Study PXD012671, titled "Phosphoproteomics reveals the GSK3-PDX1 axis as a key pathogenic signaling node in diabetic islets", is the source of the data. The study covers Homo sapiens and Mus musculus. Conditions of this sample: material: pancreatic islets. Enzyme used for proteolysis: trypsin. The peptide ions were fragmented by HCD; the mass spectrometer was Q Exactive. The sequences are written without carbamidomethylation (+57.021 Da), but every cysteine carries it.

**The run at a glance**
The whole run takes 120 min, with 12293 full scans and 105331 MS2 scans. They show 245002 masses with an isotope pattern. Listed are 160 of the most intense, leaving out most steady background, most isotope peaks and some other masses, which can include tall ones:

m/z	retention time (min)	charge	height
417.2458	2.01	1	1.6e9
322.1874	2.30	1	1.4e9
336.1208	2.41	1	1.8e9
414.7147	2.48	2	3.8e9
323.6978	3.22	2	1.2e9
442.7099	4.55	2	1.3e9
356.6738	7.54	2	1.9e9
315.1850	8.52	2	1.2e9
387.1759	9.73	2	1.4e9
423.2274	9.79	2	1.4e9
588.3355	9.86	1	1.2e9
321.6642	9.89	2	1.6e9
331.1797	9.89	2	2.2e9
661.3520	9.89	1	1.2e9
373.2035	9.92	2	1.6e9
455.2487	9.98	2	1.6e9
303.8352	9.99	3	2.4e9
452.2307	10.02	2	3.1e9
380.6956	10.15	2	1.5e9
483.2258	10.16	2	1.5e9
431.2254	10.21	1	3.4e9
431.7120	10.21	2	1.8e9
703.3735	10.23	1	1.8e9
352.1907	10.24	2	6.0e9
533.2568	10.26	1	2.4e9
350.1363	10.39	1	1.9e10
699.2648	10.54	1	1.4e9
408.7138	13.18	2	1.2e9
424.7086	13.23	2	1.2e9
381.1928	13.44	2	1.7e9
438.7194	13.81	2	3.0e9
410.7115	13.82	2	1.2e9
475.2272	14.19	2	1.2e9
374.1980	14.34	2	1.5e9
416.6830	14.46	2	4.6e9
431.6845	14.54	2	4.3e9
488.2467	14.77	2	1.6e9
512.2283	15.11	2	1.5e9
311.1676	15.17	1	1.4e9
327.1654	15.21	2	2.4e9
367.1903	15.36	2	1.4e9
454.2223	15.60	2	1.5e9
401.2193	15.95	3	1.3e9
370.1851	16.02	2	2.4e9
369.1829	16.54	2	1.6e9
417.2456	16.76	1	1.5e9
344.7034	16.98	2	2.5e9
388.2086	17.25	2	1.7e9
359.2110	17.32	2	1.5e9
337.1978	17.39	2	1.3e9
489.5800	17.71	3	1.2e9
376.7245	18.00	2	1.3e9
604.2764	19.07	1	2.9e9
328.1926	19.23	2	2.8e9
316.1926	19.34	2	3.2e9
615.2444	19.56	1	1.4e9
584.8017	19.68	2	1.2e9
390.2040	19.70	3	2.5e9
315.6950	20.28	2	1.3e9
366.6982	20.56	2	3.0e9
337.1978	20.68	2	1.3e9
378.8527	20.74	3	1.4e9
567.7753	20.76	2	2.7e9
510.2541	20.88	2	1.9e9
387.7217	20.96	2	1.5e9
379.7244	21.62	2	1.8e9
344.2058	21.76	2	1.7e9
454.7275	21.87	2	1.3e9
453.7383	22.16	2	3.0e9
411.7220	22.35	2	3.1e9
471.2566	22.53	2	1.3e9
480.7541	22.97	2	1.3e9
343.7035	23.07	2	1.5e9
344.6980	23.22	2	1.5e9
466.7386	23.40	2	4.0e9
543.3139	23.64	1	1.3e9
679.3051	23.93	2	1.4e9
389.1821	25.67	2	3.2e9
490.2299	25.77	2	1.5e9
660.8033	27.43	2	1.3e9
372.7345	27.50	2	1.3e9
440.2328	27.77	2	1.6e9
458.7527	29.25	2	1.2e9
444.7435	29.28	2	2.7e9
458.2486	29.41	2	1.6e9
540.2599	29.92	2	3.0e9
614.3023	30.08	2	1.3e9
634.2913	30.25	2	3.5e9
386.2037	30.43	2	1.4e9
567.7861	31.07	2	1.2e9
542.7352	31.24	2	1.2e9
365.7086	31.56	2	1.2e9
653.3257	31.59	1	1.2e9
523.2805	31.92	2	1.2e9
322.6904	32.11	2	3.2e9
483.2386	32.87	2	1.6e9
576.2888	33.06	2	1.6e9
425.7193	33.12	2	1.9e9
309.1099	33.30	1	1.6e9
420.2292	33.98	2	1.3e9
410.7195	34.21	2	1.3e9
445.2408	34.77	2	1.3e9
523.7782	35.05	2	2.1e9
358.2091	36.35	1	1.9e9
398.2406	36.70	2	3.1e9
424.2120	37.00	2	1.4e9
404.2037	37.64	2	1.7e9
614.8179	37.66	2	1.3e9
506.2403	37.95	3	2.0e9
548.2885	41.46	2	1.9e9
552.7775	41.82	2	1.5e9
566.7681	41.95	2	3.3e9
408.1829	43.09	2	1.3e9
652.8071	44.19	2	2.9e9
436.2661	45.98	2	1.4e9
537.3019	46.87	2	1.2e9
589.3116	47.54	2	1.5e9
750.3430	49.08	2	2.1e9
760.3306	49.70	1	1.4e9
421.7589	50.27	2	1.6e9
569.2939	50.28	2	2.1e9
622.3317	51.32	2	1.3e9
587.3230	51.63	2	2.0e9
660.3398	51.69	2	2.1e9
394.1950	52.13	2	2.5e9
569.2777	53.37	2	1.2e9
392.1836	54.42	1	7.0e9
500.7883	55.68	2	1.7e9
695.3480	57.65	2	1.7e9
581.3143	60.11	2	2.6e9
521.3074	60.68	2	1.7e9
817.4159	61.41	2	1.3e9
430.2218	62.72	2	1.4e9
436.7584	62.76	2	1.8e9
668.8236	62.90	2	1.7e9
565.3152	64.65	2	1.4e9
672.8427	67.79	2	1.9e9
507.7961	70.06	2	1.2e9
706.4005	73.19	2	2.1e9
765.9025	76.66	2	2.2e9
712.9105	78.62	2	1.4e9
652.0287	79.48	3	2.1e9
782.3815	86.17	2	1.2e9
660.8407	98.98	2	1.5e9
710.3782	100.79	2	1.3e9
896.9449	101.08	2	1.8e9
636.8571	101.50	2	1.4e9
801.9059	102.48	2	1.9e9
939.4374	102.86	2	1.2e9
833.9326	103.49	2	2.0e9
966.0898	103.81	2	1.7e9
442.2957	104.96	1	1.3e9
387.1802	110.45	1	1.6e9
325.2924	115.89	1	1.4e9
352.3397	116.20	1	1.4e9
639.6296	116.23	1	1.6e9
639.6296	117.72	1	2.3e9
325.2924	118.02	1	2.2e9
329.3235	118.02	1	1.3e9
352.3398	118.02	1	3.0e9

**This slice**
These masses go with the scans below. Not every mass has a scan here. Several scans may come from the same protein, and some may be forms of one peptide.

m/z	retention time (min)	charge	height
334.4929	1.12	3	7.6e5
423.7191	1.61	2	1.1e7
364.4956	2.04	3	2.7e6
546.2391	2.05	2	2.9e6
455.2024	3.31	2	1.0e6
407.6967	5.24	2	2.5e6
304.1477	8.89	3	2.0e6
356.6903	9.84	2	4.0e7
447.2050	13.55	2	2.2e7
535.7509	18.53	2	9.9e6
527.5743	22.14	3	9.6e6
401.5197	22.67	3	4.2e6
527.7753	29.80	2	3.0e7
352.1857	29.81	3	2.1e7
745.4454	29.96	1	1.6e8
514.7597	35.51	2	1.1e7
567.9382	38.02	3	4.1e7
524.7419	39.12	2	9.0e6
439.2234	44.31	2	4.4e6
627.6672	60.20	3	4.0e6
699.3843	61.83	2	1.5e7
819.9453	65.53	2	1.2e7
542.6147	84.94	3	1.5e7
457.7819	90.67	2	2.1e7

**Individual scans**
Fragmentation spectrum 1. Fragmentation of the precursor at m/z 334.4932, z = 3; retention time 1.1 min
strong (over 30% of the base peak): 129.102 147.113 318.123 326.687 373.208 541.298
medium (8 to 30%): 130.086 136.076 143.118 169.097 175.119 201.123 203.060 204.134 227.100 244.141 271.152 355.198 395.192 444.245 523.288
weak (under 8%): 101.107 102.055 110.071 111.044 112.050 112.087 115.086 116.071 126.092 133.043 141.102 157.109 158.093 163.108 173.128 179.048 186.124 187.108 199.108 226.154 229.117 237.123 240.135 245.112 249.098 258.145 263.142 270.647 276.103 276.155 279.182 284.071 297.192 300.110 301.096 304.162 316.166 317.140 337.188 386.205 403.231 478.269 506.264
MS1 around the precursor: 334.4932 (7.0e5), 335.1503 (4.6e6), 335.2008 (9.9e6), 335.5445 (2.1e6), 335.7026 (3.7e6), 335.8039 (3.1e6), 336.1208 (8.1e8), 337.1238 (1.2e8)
Possible sequences: {"EEMPAAPEK": "55%", "another sequence or form": "45%"}
Source protein: Neurofilament heavy polypeptide (Nefh, P19246, Mus musculus), if the peptide is right
Fragment ions: 373.208 y3 | 129.102 y1-H2O | 147.113 y1 | 130.086 y1-NH3 | 444.245 y4 | 355.198 y3-H2O | 258.145 y5 2+ | 276.155 y2 | 101.107 Imm-K | 187.108 y3 2+ | 240.135 internal PAA | 102.055 a1 | 337.188 internal PAAP

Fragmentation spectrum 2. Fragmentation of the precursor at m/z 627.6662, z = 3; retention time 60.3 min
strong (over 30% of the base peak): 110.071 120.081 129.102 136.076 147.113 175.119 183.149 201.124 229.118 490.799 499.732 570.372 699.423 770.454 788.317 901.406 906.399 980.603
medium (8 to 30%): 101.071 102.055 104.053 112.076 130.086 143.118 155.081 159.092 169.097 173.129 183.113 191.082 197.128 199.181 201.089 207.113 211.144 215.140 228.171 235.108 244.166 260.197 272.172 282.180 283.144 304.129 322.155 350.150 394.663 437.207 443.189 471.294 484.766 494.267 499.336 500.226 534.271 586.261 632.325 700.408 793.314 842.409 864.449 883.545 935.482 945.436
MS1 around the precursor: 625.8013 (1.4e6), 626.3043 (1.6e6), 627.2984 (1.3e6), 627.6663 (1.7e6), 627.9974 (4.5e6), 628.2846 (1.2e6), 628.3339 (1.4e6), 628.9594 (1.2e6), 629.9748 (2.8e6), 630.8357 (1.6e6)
Possible sequences: {"SN[Deamidated]GREQDLPLAEAVRPK": "80%", "SNGREQ[Deamidated]DLPLAEAVRPK": "5%", "another sequence or form": "15%"}
These differ only in where the modification sits.
Source protein: Synapse-associated protein 1 (SYAP1, Q96A49)
Fragment ions under the best match: 770.454 y7 | 788.317 b7 | 901.406 b8 | 699.423 y6 | 129.102 y1-H2O | 147.113 y1 | 570.372 y5 | 980.603 y9 | 490.799 y9 2+ | 499.732 b9 2+ | 883.545 y8 | 130.086 y1-NH3 | 394.663 b7 2+ | 244.166 y2 | 102.055 Imm-E | 499.336 y4 | 282.180 internal PLA | 101.071 Imm-Q

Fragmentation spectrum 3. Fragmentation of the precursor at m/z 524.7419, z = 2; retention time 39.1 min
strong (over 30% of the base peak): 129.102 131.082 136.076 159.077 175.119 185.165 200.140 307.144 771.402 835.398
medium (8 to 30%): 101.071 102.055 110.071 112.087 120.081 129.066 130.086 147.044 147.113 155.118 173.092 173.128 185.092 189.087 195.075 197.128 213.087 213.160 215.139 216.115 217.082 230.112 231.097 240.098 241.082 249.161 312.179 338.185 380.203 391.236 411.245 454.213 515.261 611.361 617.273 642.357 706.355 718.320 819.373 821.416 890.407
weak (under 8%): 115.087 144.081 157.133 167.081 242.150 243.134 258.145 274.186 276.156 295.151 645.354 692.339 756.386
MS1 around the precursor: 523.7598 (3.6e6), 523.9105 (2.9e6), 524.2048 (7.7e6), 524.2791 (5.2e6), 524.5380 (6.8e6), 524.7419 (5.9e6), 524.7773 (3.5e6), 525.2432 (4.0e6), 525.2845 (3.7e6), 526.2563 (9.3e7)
Possible sequences: {"SAATTYFCK": "99%"}
Source protein: Platelet-activating factor acetylhydrolase 2, cytoplasmic (PAFAH2, Q99487)
Fragment ions: 136.076 Imm-Y | 131.082 a2 | 159.077 b2 | 307.144 y2 | 129.102 y1-H2O | 147.113 y1 | 120.081 Imm-F | 454.213 y3 | 890.407 y7 | 130.086 y1-NH3 | 718.320 y5 | 819.373 y6 | 617.273 y4 | 230.112 b3

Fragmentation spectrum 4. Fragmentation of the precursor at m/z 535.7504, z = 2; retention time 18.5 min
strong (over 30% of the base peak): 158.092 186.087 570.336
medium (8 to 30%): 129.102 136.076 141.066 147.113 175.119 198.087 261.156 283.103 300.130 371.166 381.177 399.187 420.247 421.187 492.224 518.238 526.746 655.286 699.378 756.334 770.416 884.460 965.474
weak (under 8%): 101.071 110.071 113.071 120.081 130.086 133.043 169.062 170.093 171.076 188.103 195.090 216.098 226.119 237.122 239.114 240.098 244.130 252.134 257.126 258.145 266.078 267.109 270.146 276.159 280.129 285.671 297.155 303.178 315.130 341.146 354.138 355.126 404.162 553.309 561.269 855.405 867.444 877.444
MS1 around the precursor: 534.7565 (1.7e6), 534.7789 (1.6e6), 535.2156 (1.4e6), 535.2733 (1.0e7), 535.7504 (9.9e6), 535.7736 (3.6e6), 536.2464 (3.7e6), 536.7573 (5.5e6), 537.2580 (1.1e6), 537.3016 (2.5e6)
Possible sequences: {"QSVTYACNK": "99%"}
Source protein: Complement decay-accelerating factor (CD55, P08174)
Fragment ions: 492.224 y4 | 756.334 y6 | 129.102 y1-H2O | 526.746 precursor-H2O 2+ | 655.286 y5 | 421.187 y3 | 198.087 b2-H2O | 147.113 y1 | 261.156 y2 | 136.076 Imm-Y | 399.187 b4-NH3 | 130.086 y1-NH3 | 297.155 b3-H2O | 133.043 Imm-C(cam) | 101.071 a1 | 216.098 b2 | 855.405 y7 | 244.130 y2-NH3 | 404.162 y3-NH3 | 188.103 a2 | 561.269 b5-H2O
Probably co-isolated: NANAEPAVQR (2+), giving 175.119 y1 | 186.087 b2 | 300.130 b3 | 303.178 y2 | 371.166 b4 | 570.336 y5 | 699.378 y6 | 770.416 y7 | 884.460 y8

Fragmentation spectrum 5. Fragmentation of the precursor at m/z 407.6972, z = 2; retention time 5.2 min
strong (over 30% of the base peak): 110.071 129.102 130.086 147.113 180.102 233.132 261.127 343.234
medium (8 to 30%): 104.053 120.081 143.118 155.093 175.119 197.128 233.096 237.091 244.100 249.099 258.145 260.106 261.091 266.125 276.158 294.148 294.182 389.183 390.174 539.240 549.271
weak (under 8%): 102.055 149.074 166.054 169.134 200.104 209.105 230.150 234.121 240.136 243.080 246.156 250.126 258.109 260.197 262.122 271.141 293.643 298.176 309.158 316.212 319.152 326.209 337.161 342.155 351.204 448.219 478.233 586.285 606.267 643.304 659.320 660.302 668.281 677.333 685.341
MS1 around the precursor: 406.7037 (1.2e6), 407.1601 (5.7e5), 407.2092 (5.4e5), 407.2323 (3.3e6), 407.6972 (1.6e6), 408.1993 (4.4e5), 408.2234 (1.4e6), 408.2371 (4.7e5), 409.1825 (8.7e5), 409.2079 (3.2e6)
Possible sequences: {"HQAAMEK": "99%"}
Source protein: Serine/threonine-protein kinase TAO1 (TAOK1, Q7L7X3)
Fragment ions: 147.113 y1 | 129.102 y1-H2O | 110.071 Imm-H | 130.086 y1-NH3 | 266.125 b2 | 104.053 Imm-M | 258.145 y2-H2O | 276.158 y2 | 539.240 b5 | 390.174 y3-NH3 | 549.271 y5 | 249.099 b2-NH3 | 389.183 y3-H2O | 677.333 y6 | 660.302 y6-NH3 | 102.055 Imm-E | 337.161 b3 | 319.152 b3-H2O | 668.281 b6 | 271.141 internal QAA | 478.233 y4 | 659.320 y6-H2O

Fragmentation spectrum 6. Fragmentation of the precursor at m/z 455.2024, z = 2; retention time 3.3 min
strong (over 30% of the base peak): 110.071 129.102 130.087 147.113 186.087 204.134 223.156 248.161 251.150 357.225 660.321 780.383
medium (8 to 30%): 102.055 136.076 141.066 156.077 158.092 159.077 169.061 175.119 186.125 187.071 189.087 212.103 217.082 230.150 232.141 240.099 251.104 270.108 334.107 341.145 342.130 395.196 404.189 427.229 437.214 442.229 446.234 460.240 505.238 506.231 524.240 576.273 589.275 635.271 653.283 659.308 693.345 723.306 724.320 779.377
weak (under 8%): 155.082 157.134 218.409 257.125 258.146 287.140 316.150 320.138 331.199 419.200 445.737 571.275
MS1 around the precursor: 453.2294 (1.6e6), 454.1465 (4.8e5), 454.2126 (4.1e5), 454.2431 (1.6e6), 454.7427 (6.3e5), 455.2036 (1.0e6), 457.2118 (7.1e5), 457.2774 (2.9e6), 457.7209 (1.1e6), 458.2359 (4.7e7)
Possible sequences: {"ANAEEM[Oxidation]TK": "99%"}
Source protein: Histone deacetylase 1 (HDAC1, Q13547)
Fragment ions: 129.102 y1-H2O | 147.113 y1 | 186.087 b2 | 248.161 y2 | 130.087 y1-NH3 | 660.321 y6-CH4SO | 724.320 y6 | 524.240 y4 | 169.061 b2-NH3 | 158.092 a2 | 460.240 y4-CH4SO | 506.231 y4-H2O | 653.283 y5 | 240.099 b3-NH3 | 395.196 y3 | 230.150 y2-H2O | 102.055 Imm-E | 635.271 y5-H2O | 331.199 y3-CH4SO | 257.125 b3

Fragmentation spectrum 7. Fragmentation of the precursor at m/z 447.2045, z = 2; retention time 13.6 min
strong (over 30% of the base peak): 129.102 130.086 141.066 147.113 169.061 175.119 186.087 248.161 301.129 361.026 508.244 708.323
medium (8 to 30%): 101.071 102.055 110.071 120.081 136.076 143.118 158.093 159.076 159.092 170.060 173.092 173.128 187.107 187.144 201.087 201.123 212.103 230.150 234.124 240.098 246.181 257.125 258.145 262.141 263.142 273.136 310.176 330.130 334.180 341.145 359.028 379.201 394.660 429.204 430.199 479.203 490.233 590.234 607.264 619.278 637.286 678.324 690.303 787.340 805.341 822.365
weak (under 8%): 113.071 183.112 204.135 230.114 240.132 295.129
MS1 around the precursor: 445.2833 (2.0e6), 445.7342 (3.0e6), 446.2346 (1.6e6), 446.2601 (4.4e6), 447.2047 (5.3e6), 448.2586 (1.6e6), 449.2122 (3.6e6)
Relative to scan 6, the neutral mass is about 16.00 Da lighter. The peaks in common include that scan's b2, b3, y1 and y2. Moved by the same mass: that scan's y3 to 379.201, y4 to 508.244, y5 to 637.286, y6 to 708.323.
Possible sequences: {"ANAEEMTK": "99%"}
Source protein: Histone deacetylase 1 (HDAC1, Q13547)
Fragment ions: 129.102 y1-H2O | 147.113 y1 | 186.087 b2 | 708.323 y6 | 248.161 y2 | 508.244 y4 | 169.061 b2-NH3 | 130.086 y1-NH3 | 637.286 y5 | 379.201 y3 | 158.093 a2 | 490.233 y4-H2O | 330.130 internal AEE | 201.087 internal AE | 805.341 y7-NH3 | 102.055 Imm-E | 240.098 b3-NH3 | 230.150 y2-H2O | 822.365 y7 | 619.278 y5-H2O | 173.092 internal AE-CO | 257.125 b3

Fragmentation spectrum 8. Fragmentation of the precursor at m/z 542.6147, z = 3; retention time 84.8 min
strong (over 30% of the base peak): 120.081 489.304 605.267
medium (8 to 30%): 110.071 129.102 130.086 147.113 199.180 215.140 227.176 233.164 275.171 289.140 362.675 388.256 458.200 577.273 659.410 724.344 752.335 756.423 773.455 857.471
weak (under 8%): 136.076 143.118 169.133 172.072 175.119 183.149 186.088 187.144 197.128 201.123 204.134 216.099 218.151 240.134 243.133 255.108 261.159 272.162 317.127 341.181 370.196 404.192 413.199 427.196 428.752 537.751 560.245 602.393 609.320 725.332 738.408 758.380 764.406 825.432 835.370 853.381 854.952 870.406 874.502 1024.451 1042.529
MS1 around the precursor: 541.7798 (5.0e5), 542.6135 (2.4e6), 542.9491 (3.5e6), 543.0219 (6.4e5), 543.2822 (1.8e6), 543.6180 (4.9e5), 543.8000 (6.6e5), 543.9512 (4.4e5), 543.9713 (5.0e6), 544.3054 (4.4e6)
Possible sequences: {"DREGFFTNGLTLGAK": "99%"}
Source protein: Profilin-2 (PFN2, P35080)
Fragment ions: 120.081 Imm-F | 605.267 b5 | 489.304 y5 | 752.335 b6 | 659.410 y7 | 275.171 y3 | 577.273 a5 | 773.455 y8 | 724.344 a6 | 388.256 y4 | 147.113 y1 | 129.102 y1-H2O | 215.140 internal LT | 857.471 y9-NH3 | 130.086 y1-NH3 | 458.200 b4 | 756.423 y8-NH3 | 874.502 y9 | 602.393 y6 | 216.099 internal TN | 428.752 y9-H2O 2+ | 272.162 internal GLT | 835.370 b7-H2O | 218.151 y2 | 255.108 b2-NH3 | 853.381 b7 | 187.144 internal LT-CO | 201.123 y2-NH3 | 427.196 b7 2+ | 172.072 internal NG | 1024.451 b9 | 197.128 internal LT-H2O

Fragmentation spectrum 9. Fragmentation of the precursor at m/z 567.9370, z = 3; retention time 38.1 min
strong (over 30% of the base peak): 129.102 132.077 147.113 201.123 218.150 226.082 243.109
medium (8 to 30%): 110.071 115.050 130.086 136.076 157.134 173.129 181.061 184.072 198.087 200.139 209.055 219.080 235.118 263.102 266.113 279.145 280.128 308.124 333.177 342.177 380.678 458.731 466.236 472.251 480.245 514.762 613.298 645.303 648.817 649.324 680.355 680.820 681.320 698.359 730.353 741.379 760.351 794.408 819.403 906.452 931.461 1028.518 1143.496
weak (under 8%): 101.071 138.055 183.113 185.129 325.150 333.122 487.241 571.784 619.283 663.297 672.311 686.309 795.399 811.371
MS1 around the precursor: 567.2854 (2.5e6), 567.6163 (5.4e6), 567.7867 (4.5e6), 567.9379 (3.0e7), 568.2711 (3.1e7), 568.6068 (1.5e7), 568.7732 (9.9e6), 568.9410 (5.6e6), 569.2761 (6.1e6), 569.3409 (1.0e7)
Possible sequences: unidentified

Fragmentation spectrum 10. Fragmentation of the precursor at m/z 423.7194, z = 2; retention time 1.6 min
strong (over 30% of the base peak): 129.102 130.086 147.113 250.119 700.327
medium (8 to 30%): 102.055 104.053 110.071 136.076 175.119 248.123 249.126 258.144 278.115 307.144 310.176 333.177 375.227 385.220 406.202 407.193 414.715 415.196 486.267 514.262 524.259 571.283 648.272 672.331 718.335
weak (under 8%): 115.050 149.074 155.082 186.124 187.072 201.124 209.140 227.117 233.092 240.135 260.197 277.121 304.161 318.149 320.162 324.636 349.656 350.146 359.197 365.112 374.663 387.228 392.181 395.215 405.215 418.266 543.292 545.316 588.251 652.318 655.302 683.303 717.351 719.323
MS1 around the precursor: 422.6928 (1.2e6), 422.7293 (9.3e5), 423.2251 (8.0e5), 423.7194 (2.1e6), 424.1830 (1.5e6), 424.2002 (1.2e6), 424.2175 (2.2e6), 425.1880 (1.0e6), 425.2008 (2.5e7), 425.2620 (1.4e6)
Possible sequences: {"RVEEGEK": "90%"}
Source protein: Platelet-activating factor acetylhydrolase 2, cytoplasmic (PAFAH2, Q99487)
Fragment ions: 147.113 y1 | 129.102 y1-H2O | 130.086 y1-NH3 | 700.327 b6 | 672.331 a6 | 571.283 b5 | 102.055 Imm-E | 514.262 b4 | 385.220 b3 | 333.177 y3 | 258.144 y2-H2O | 486.267 a4 | 414.715 precursor-H2O 2+ | 543.292 a5 | 683.303 b6-NH3

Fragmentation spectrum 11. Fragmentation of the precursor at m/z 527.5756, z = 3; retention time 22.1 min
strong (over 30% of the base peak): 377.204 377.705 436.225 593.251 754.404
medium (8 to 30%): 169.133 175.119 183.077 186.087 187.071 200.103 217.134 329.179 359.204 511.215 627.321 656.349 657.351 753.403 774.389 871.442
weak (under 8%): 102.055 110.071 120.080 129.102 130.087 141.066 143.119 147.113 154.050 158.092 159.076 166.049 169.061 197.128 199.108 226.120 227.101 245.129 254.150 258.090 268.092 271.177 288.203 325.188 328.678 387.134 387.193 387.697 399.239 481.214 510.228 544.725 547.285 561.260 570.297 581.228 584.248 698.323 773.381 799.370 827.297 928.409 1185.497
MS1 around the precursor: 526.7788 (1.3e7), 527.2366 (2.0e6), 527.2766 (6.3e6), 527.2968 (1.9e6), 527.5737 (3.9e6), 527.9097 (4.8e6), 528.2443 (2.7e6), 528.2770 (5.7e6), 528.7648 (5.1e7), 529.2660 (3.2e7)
Possible sequences: {"AQPVPCETHSDPSR": "99%"}
Source protein: Major facilitator superfamily domain-containing protein 6 (MFSD6, Q6ZSS7)
Fragment ions: 593.251 y10 2+ | 359.204 y3 | 200.103 b2 | 183.077 b2-NH3 | 175.119 y1 | 1185.497 y10 | 544.725 y9 2+ | 928.409 y8 | 158.092 y1-NH3 | 110.071 Imm-H | 561.260 y5 | 799.370 y7 | 325.188 internal QPV | 698.323 y6 | 584.248 y10-H2O 2+ | 387.134 internal PCE | 102.055 Imm-E

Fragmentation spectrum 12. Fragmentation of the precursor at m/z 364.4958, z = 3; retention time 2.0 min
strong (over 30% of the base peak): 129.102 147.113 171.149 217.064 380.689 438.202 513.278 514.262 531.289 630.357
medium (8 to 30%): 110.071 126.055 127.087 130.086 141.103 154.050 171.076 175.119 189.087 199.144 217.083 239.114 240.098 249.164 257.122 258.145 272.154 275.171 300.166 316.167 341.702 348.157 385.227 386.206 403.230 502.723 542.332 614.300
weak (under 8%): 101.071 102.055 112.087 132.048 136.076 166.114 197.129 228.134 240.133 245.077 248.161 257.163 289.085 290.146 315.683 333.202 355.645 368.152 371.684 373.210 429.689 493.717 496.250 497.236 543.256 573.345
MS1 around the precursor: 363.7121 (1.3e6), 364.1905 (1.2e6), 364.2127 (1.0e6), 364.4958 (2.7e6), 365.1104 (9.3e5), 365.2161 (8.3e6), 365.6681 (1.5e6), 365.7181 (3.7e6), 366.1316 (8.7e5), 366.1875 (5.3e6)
Possible sequences: {"SEDEANRDR": "99%"}
Source protein: Heat shock-related 70 kDa protein 2 (HSPA2, P54652)
Fragment ions: 438.202 y7 2+ | 380.689 y6 2+ | 189.087 a2 | 175.119 y1 | 316.167 y5 2+ | 502.723 y8 2+ | 217.083 b2 | 614.300 y5-NH3 | 493.717 y8-H2O 2+ | 371.684 y6-H2O 2+ | 102.055 Imm-E | 429.689 y7-NH3 2+ | 290.146 y2 | 112.087 Imm-R-NH3

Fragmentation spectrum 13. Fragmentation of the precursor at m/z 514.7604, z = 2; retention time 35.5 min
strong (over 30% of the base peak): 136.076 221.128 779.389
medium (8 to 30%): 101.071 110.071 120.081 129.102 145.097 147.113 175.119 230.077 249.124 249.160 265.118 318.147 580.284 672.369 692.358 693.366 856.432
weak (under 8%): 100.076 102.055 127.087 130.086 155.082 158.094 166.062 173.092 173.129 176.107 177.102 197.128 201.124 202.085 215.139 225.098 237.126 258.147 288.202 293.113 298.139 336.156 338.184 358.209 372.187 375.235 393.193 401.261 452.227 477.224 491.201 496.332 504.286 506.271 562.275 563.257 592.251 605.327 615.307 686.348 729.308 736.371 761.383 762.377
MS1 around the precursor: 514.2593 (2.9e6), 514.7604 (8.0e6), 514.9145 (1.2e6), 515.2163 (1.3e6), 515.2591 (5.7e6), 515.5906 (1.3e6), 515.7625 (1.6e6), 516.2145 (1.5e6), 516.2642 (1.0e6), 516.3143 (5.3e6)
Possible sequences: {"ATYIQNYR": "99%"}
Source protein: Di-N-acetylchitobiase (CTBS, Q01459)
Fragment ions: 136.076 Imm-Y | 580.284 y4 | 693.366 y5 | 175.119 y1 | 856.432 y6 | 318.147 b3-H2O | 101.071 Imm-Q | 145.097 a2 | 173.092 b2 | 452.227 y3 | 563.257 y4-NH3 | 158.094 y1-NH3 | 338.184 y2 | 155.082 b2-H2O | 562.275 y4-H2O | 336.156 b3
Probably co-isolated: TFSSTESLR (2+), giving 249.124 b2 | 288.202 y2 | 375.235 y3 | 605.327 y5 | 692.358 y6 | 779.389 y7

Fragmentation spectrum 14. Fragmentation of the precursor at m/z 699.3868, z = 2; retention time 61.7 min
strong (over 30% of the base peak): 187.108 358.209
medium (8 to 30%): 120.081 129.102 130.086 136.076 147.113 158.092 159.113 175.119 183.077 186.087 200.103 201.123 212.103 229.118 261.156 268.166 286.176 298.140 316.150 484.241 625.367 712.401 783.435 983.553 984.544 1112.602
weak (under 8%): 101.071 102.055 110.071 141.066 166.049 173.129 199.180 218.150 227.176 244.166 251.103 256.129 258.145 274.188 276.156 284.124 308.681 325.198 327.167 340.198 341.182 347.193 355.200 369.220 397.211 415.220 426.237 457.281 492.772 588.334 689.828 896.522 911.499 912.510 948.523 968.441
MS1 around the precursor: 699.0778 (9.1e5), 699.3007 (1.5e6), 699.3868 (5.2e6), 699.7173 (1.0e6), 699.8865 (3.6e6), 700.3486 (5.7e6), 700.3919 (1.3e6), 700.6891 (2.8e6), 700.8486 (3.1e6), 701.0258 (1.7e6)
Possible sequences: {"SVVESIASPAVPNK": "99%"}
Source protein: Serine/threonine-protein kinase PAK 3 (PAK3, O75914)
Fragment ions: 358.209 y3 | 187.108 b2 | 159.113 a2 | 783.435 y8 | 147.113 y1 | 129.102 y1-H2O | 229.118 internal VE | 625.367 y6 | 286.176 b3 | 712.401 y7 | 983.553 y10 | 201.123 internal SI | 212.103 internal PN | 130.086 y1-NH3 | 261.156 y2 | 298.140 internal VES-H2O | 484.241 b5-H2O | 1112.602 y11 | 316.150 internal VES | 268.166 b3-H2O | 341.182 y3-NH3 | 415.220 b4 | 340.198 y3-H2O | 457.281 y4 | 102.055 Imm-E | 173.129 internal SI-CO | 256.129 internal ASP | 355.200 internal SPAV | 397.211 b4-H2O | 896.522 y9 | 327.167 internal ASPA

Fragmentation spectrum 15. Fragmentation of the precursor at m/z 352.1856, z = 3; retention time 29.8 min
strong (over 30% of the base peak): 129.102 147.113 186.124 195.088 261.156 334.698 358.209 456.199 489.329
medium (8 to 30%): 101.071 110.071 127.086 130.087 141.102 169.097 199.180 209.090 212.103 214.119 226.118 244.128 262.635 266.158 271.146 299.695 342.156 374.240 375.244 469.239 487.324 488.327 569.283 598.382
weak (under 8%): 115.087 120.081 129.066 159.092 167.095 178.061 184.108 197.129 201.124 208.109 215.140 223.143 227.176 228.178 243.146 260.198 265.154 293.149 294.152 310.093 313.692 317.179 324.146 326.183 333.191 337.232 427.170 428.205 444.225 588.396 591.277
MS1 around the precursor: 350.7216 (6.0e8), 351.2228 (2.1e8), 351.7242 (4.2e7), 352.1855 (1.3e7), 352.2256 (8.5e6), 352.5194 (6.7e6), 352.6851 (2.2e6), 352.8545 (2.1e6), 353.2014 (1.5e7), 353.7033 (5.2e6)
Possible sequences: {"GHFNIQPNK": "99%"}
Source protein: NADH-cytochrome b5 reductase 1 (CYB5R1, Q9UHQ9)
Fragment ions: 261.156 y2 | 129.102 y1-H2O | 358.209 y3 | 456.199 b4 | 195.088 b2 | 147.113 y1 | 342.156 b3 | 244.128 y2-NH3 | 130.087 y1-NH3 | 469.239 y4-NH3 | 101.071 Imm-Q | 110.071 Imm-H | 569.283 b5 | 243.146 y2-H2O | 428.205 a4 | 167.095 a2 | 324.146 b3-H2O | 120.081 Imm-F

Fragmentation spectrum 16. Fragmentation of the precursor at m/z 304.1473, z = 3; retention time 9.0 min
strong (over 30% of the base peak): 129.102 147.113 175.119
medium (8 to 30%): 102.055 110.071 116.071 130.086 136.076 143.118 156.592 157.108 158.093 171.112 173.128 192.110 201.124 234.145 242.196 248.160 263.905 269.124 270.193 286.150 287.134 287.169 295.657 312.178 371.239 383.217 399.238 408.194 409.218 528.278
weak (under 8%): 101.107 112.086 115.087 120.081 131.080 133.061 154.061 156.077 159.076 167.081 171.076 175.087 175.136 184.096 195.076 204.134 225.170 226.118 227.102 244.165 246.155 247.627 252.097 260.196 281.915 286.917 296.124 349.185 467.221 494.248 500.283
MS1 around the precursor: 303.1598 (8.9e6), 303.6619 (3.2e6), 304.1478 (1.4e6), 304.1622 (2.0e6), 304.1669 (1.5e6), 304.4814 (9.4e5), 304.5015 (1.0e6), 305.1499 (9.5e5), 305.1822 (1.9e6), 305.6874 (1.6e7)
Possible sequences: unassigned

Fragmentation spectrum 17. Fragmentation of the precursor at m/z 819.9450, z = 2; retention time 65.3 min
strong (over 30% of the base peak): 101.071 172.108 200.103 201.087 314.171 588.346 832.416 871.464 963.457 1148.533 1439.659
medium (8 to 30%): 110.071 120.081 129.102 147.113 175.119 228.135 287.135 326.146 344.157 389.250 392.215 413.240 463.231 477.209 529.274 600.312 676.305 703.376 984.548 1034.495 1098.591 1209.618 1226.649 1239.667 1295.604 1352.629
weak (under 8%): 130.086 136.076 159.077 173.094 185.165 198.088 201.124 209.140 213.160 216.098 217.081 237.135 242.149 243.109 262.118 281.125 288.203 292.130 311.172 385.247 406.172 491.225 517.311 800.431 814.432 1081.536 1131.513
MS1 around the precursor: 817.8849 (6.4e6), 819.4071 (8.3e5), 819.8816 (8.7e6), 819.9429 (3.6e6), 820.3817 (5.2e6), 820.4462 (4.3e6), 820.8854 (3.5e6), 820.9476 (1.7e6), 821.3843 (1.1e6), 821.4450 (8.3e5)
Possible sequences: {"LAGASPATVAAAAAAGSGPK": "90%"}
Source protein: Protein flightless-1 homolog (FLII, Q13045)
Fragment ions: 871.464 y11 | 1239.667 y15 | 129.102 y1-H2O | 147.113 y1 | 242.149 b3 | 130.086 y1-NH3 | 800.431 y10

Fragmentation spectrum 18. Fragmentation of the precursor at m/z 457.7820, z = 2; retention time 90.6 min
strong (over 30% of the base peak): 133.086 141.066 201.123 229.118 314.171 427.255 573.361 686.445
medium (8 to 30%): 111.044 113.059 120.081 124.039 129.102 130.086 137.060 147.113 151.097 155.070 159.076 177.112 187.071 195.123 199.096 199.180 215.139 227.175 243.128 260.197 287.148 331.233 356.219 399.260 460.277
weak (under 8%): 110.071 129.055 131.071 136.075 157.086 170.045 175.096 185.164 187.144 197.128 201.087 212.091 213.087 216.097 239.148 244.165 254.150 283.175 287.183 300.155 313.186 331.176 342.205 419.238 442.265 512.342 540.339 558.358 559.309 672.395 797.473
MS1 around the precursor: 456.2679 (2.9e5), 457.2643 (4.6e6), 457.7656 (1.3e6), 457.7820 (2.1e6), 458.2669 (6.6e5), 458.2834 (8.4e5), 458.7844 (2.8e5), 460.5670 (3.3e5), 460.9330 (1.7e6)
Possible sequences: {"DLLIEALK": "99%"}
Source protein: Kelch-like protein 17 (KLHL17, Q6TDP4)
Fragment ions: 201.123 a2 | 686.445 y6 | 229.118 b2 | 573.361 y5 | 427.255 internal LIEA | 314.171 internal IEA | 460.277 y4 | 147.113 y1 | 260.197 y2 | 331.233 y3 | 129.102 y1-H2O | 356.219 internal LIE | 130.086 y1-NH3 | 442.265 y4-H2O | 342.205 b3 | 287.183 y5 2+

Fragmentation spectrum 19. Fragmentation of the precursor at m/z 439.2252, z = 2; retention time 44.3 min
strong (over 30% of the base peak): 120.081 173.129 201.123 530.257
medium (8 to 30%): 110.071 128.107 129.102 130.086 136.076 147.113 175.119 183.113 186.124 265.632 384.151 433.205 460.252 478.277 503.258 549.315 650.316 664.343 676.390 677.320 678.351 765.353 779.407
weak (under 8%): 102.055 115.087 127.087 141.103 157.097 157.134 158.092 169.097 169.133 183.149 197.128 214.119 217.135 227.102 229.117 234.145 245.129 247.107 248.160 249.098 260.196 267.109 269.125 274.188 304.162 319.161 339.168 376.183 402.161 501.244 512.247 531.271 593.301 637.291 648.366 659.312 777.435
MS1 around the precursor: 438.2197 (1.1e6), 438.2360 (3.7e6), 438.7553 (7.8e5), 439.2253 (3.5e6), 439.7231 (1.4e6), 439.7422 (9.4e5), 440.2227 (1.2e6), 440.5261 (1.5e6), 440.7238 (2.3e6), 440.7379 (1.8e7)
Possible sequences: {"SIFPGGGDK": "99%"}
Source protein: Serine/threonine-protein kinase PAK 3 (PAK3, O75914)
Fragment ions: 173.129 a2 | 201.123 b2 | 120.081 Imm-F | 530.257 y6 | 677.320 y7 | 129.102 y1-H2O | 265.632 y6 2+ | 147.113 y1 | 433.205 y5 | 130.086 y1-NH3 | 384.151 internal PGGGD | 183.113 b2-H2O | 376.183 y4 | 269.125 internal PGGG | 217.135 internal FP-CO | 339.168 y7 2+ | 512.247 y6-H2O | 659.312 y7-H2O | 319.161 y3 | 245.129 internal FP

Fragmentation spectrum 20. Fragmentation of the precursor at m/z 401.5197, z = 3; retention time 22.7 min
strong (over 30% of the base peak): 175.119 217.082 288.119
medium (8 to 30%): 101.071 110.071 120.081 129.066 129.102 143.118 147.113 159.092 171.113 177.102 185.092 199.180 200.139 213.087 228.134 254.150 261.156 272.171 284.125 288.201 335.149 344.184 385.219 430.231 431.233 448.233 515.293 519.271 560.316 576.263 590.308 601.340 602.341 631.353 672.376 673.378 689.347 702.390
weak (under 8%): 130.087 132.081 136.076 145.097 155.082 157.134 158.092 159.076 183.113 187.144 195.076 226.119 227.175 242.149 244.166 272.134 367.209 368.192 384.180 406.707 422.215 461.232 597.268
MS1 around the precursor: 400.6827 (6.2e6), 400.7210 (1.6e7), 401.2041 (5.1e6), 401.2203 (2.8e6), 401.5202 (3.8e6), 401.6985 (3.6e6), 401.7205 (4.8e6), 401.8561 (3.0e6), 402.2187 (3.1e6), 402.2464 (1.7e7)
Possible sequences: {"QEDEWDKPR": "90%"}
Source protein: Prolyl 4-hydroxylase subunit alpha-1 (P4HA1, P13674)
Fragment ions: 175.119 y1 | 101.071 a1 | 272.171 y2 | 159.092 Imm-W | 515.293 y4 | 406.707 y6-H2O 2+ | 158.092 y1-NH3

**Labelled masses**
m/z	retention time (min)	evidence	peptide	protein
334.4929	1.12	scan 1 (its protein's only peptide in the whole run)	EEMPAAPEK (uncertain)	Nefh, if the peptide is right (rests on one peptide)
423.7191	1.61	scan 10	RVEEGEK	PAFAH2
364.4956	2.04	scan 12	SEDEANRDR	HSPA2
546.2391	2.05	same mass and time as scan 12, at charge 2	SEDEANRDR	HSPA2
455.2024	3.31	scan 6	ANAEEM[Oxidation]TK	HDAC1
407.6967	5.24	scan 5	HQAAMEK	TAOK1
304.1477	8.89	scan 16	unknown	-
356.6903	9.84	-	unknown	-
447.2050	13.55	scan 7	ANAEEMTK	HDAC1
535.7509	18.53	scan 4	QSVTYACNK	CD55
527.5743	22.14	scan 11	AQPVPCETHSDPSR	MFSD6
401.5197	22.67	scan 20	QEDEWDKPR	P4HA1
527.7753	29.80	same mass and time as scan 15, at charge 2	GHFNIQPNK	CYB5R1
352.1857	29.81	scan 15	GHFNIQPNK	CYB5R1
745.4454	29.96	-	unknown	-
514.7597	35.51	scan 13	ATYIQNYR	CTBS
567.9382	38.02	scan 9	unknown	-
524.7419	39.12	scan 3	SAATTYFCK	PAFAH2
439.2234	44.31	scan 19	SIFPGGGDK	PAK3
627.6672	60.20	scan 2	SN[Deamidated]GREQDLPLAEAVRPK (site uncertain)	SYAP1
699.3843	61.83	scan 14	SVVESIASPAVPNK	PAK3
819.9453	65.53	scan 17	LAGASPATVAAAAAAGSGPK	FLII
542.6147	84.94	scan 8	DREGFFTNGLTLGAK	PFN2
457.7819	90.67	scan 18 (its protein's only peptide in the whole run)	DLLIEALK	KLHL17 (rests on one peptide)

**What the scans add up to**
- Scans 3 and 10: 2 peptides of Platelet-activating factor acetylhydrolase 2, cytoplasmic (PAFAH2, Q99487). These scans cover residues 140-148 and 170-176 of its 392 residues.
- Scans 14 and 19: 2 peptides of Serine/threonine-protein kinase PAK 3 (PAK3, O75914). These scans cover residues 50-58 and 220-233 of its 559 residues.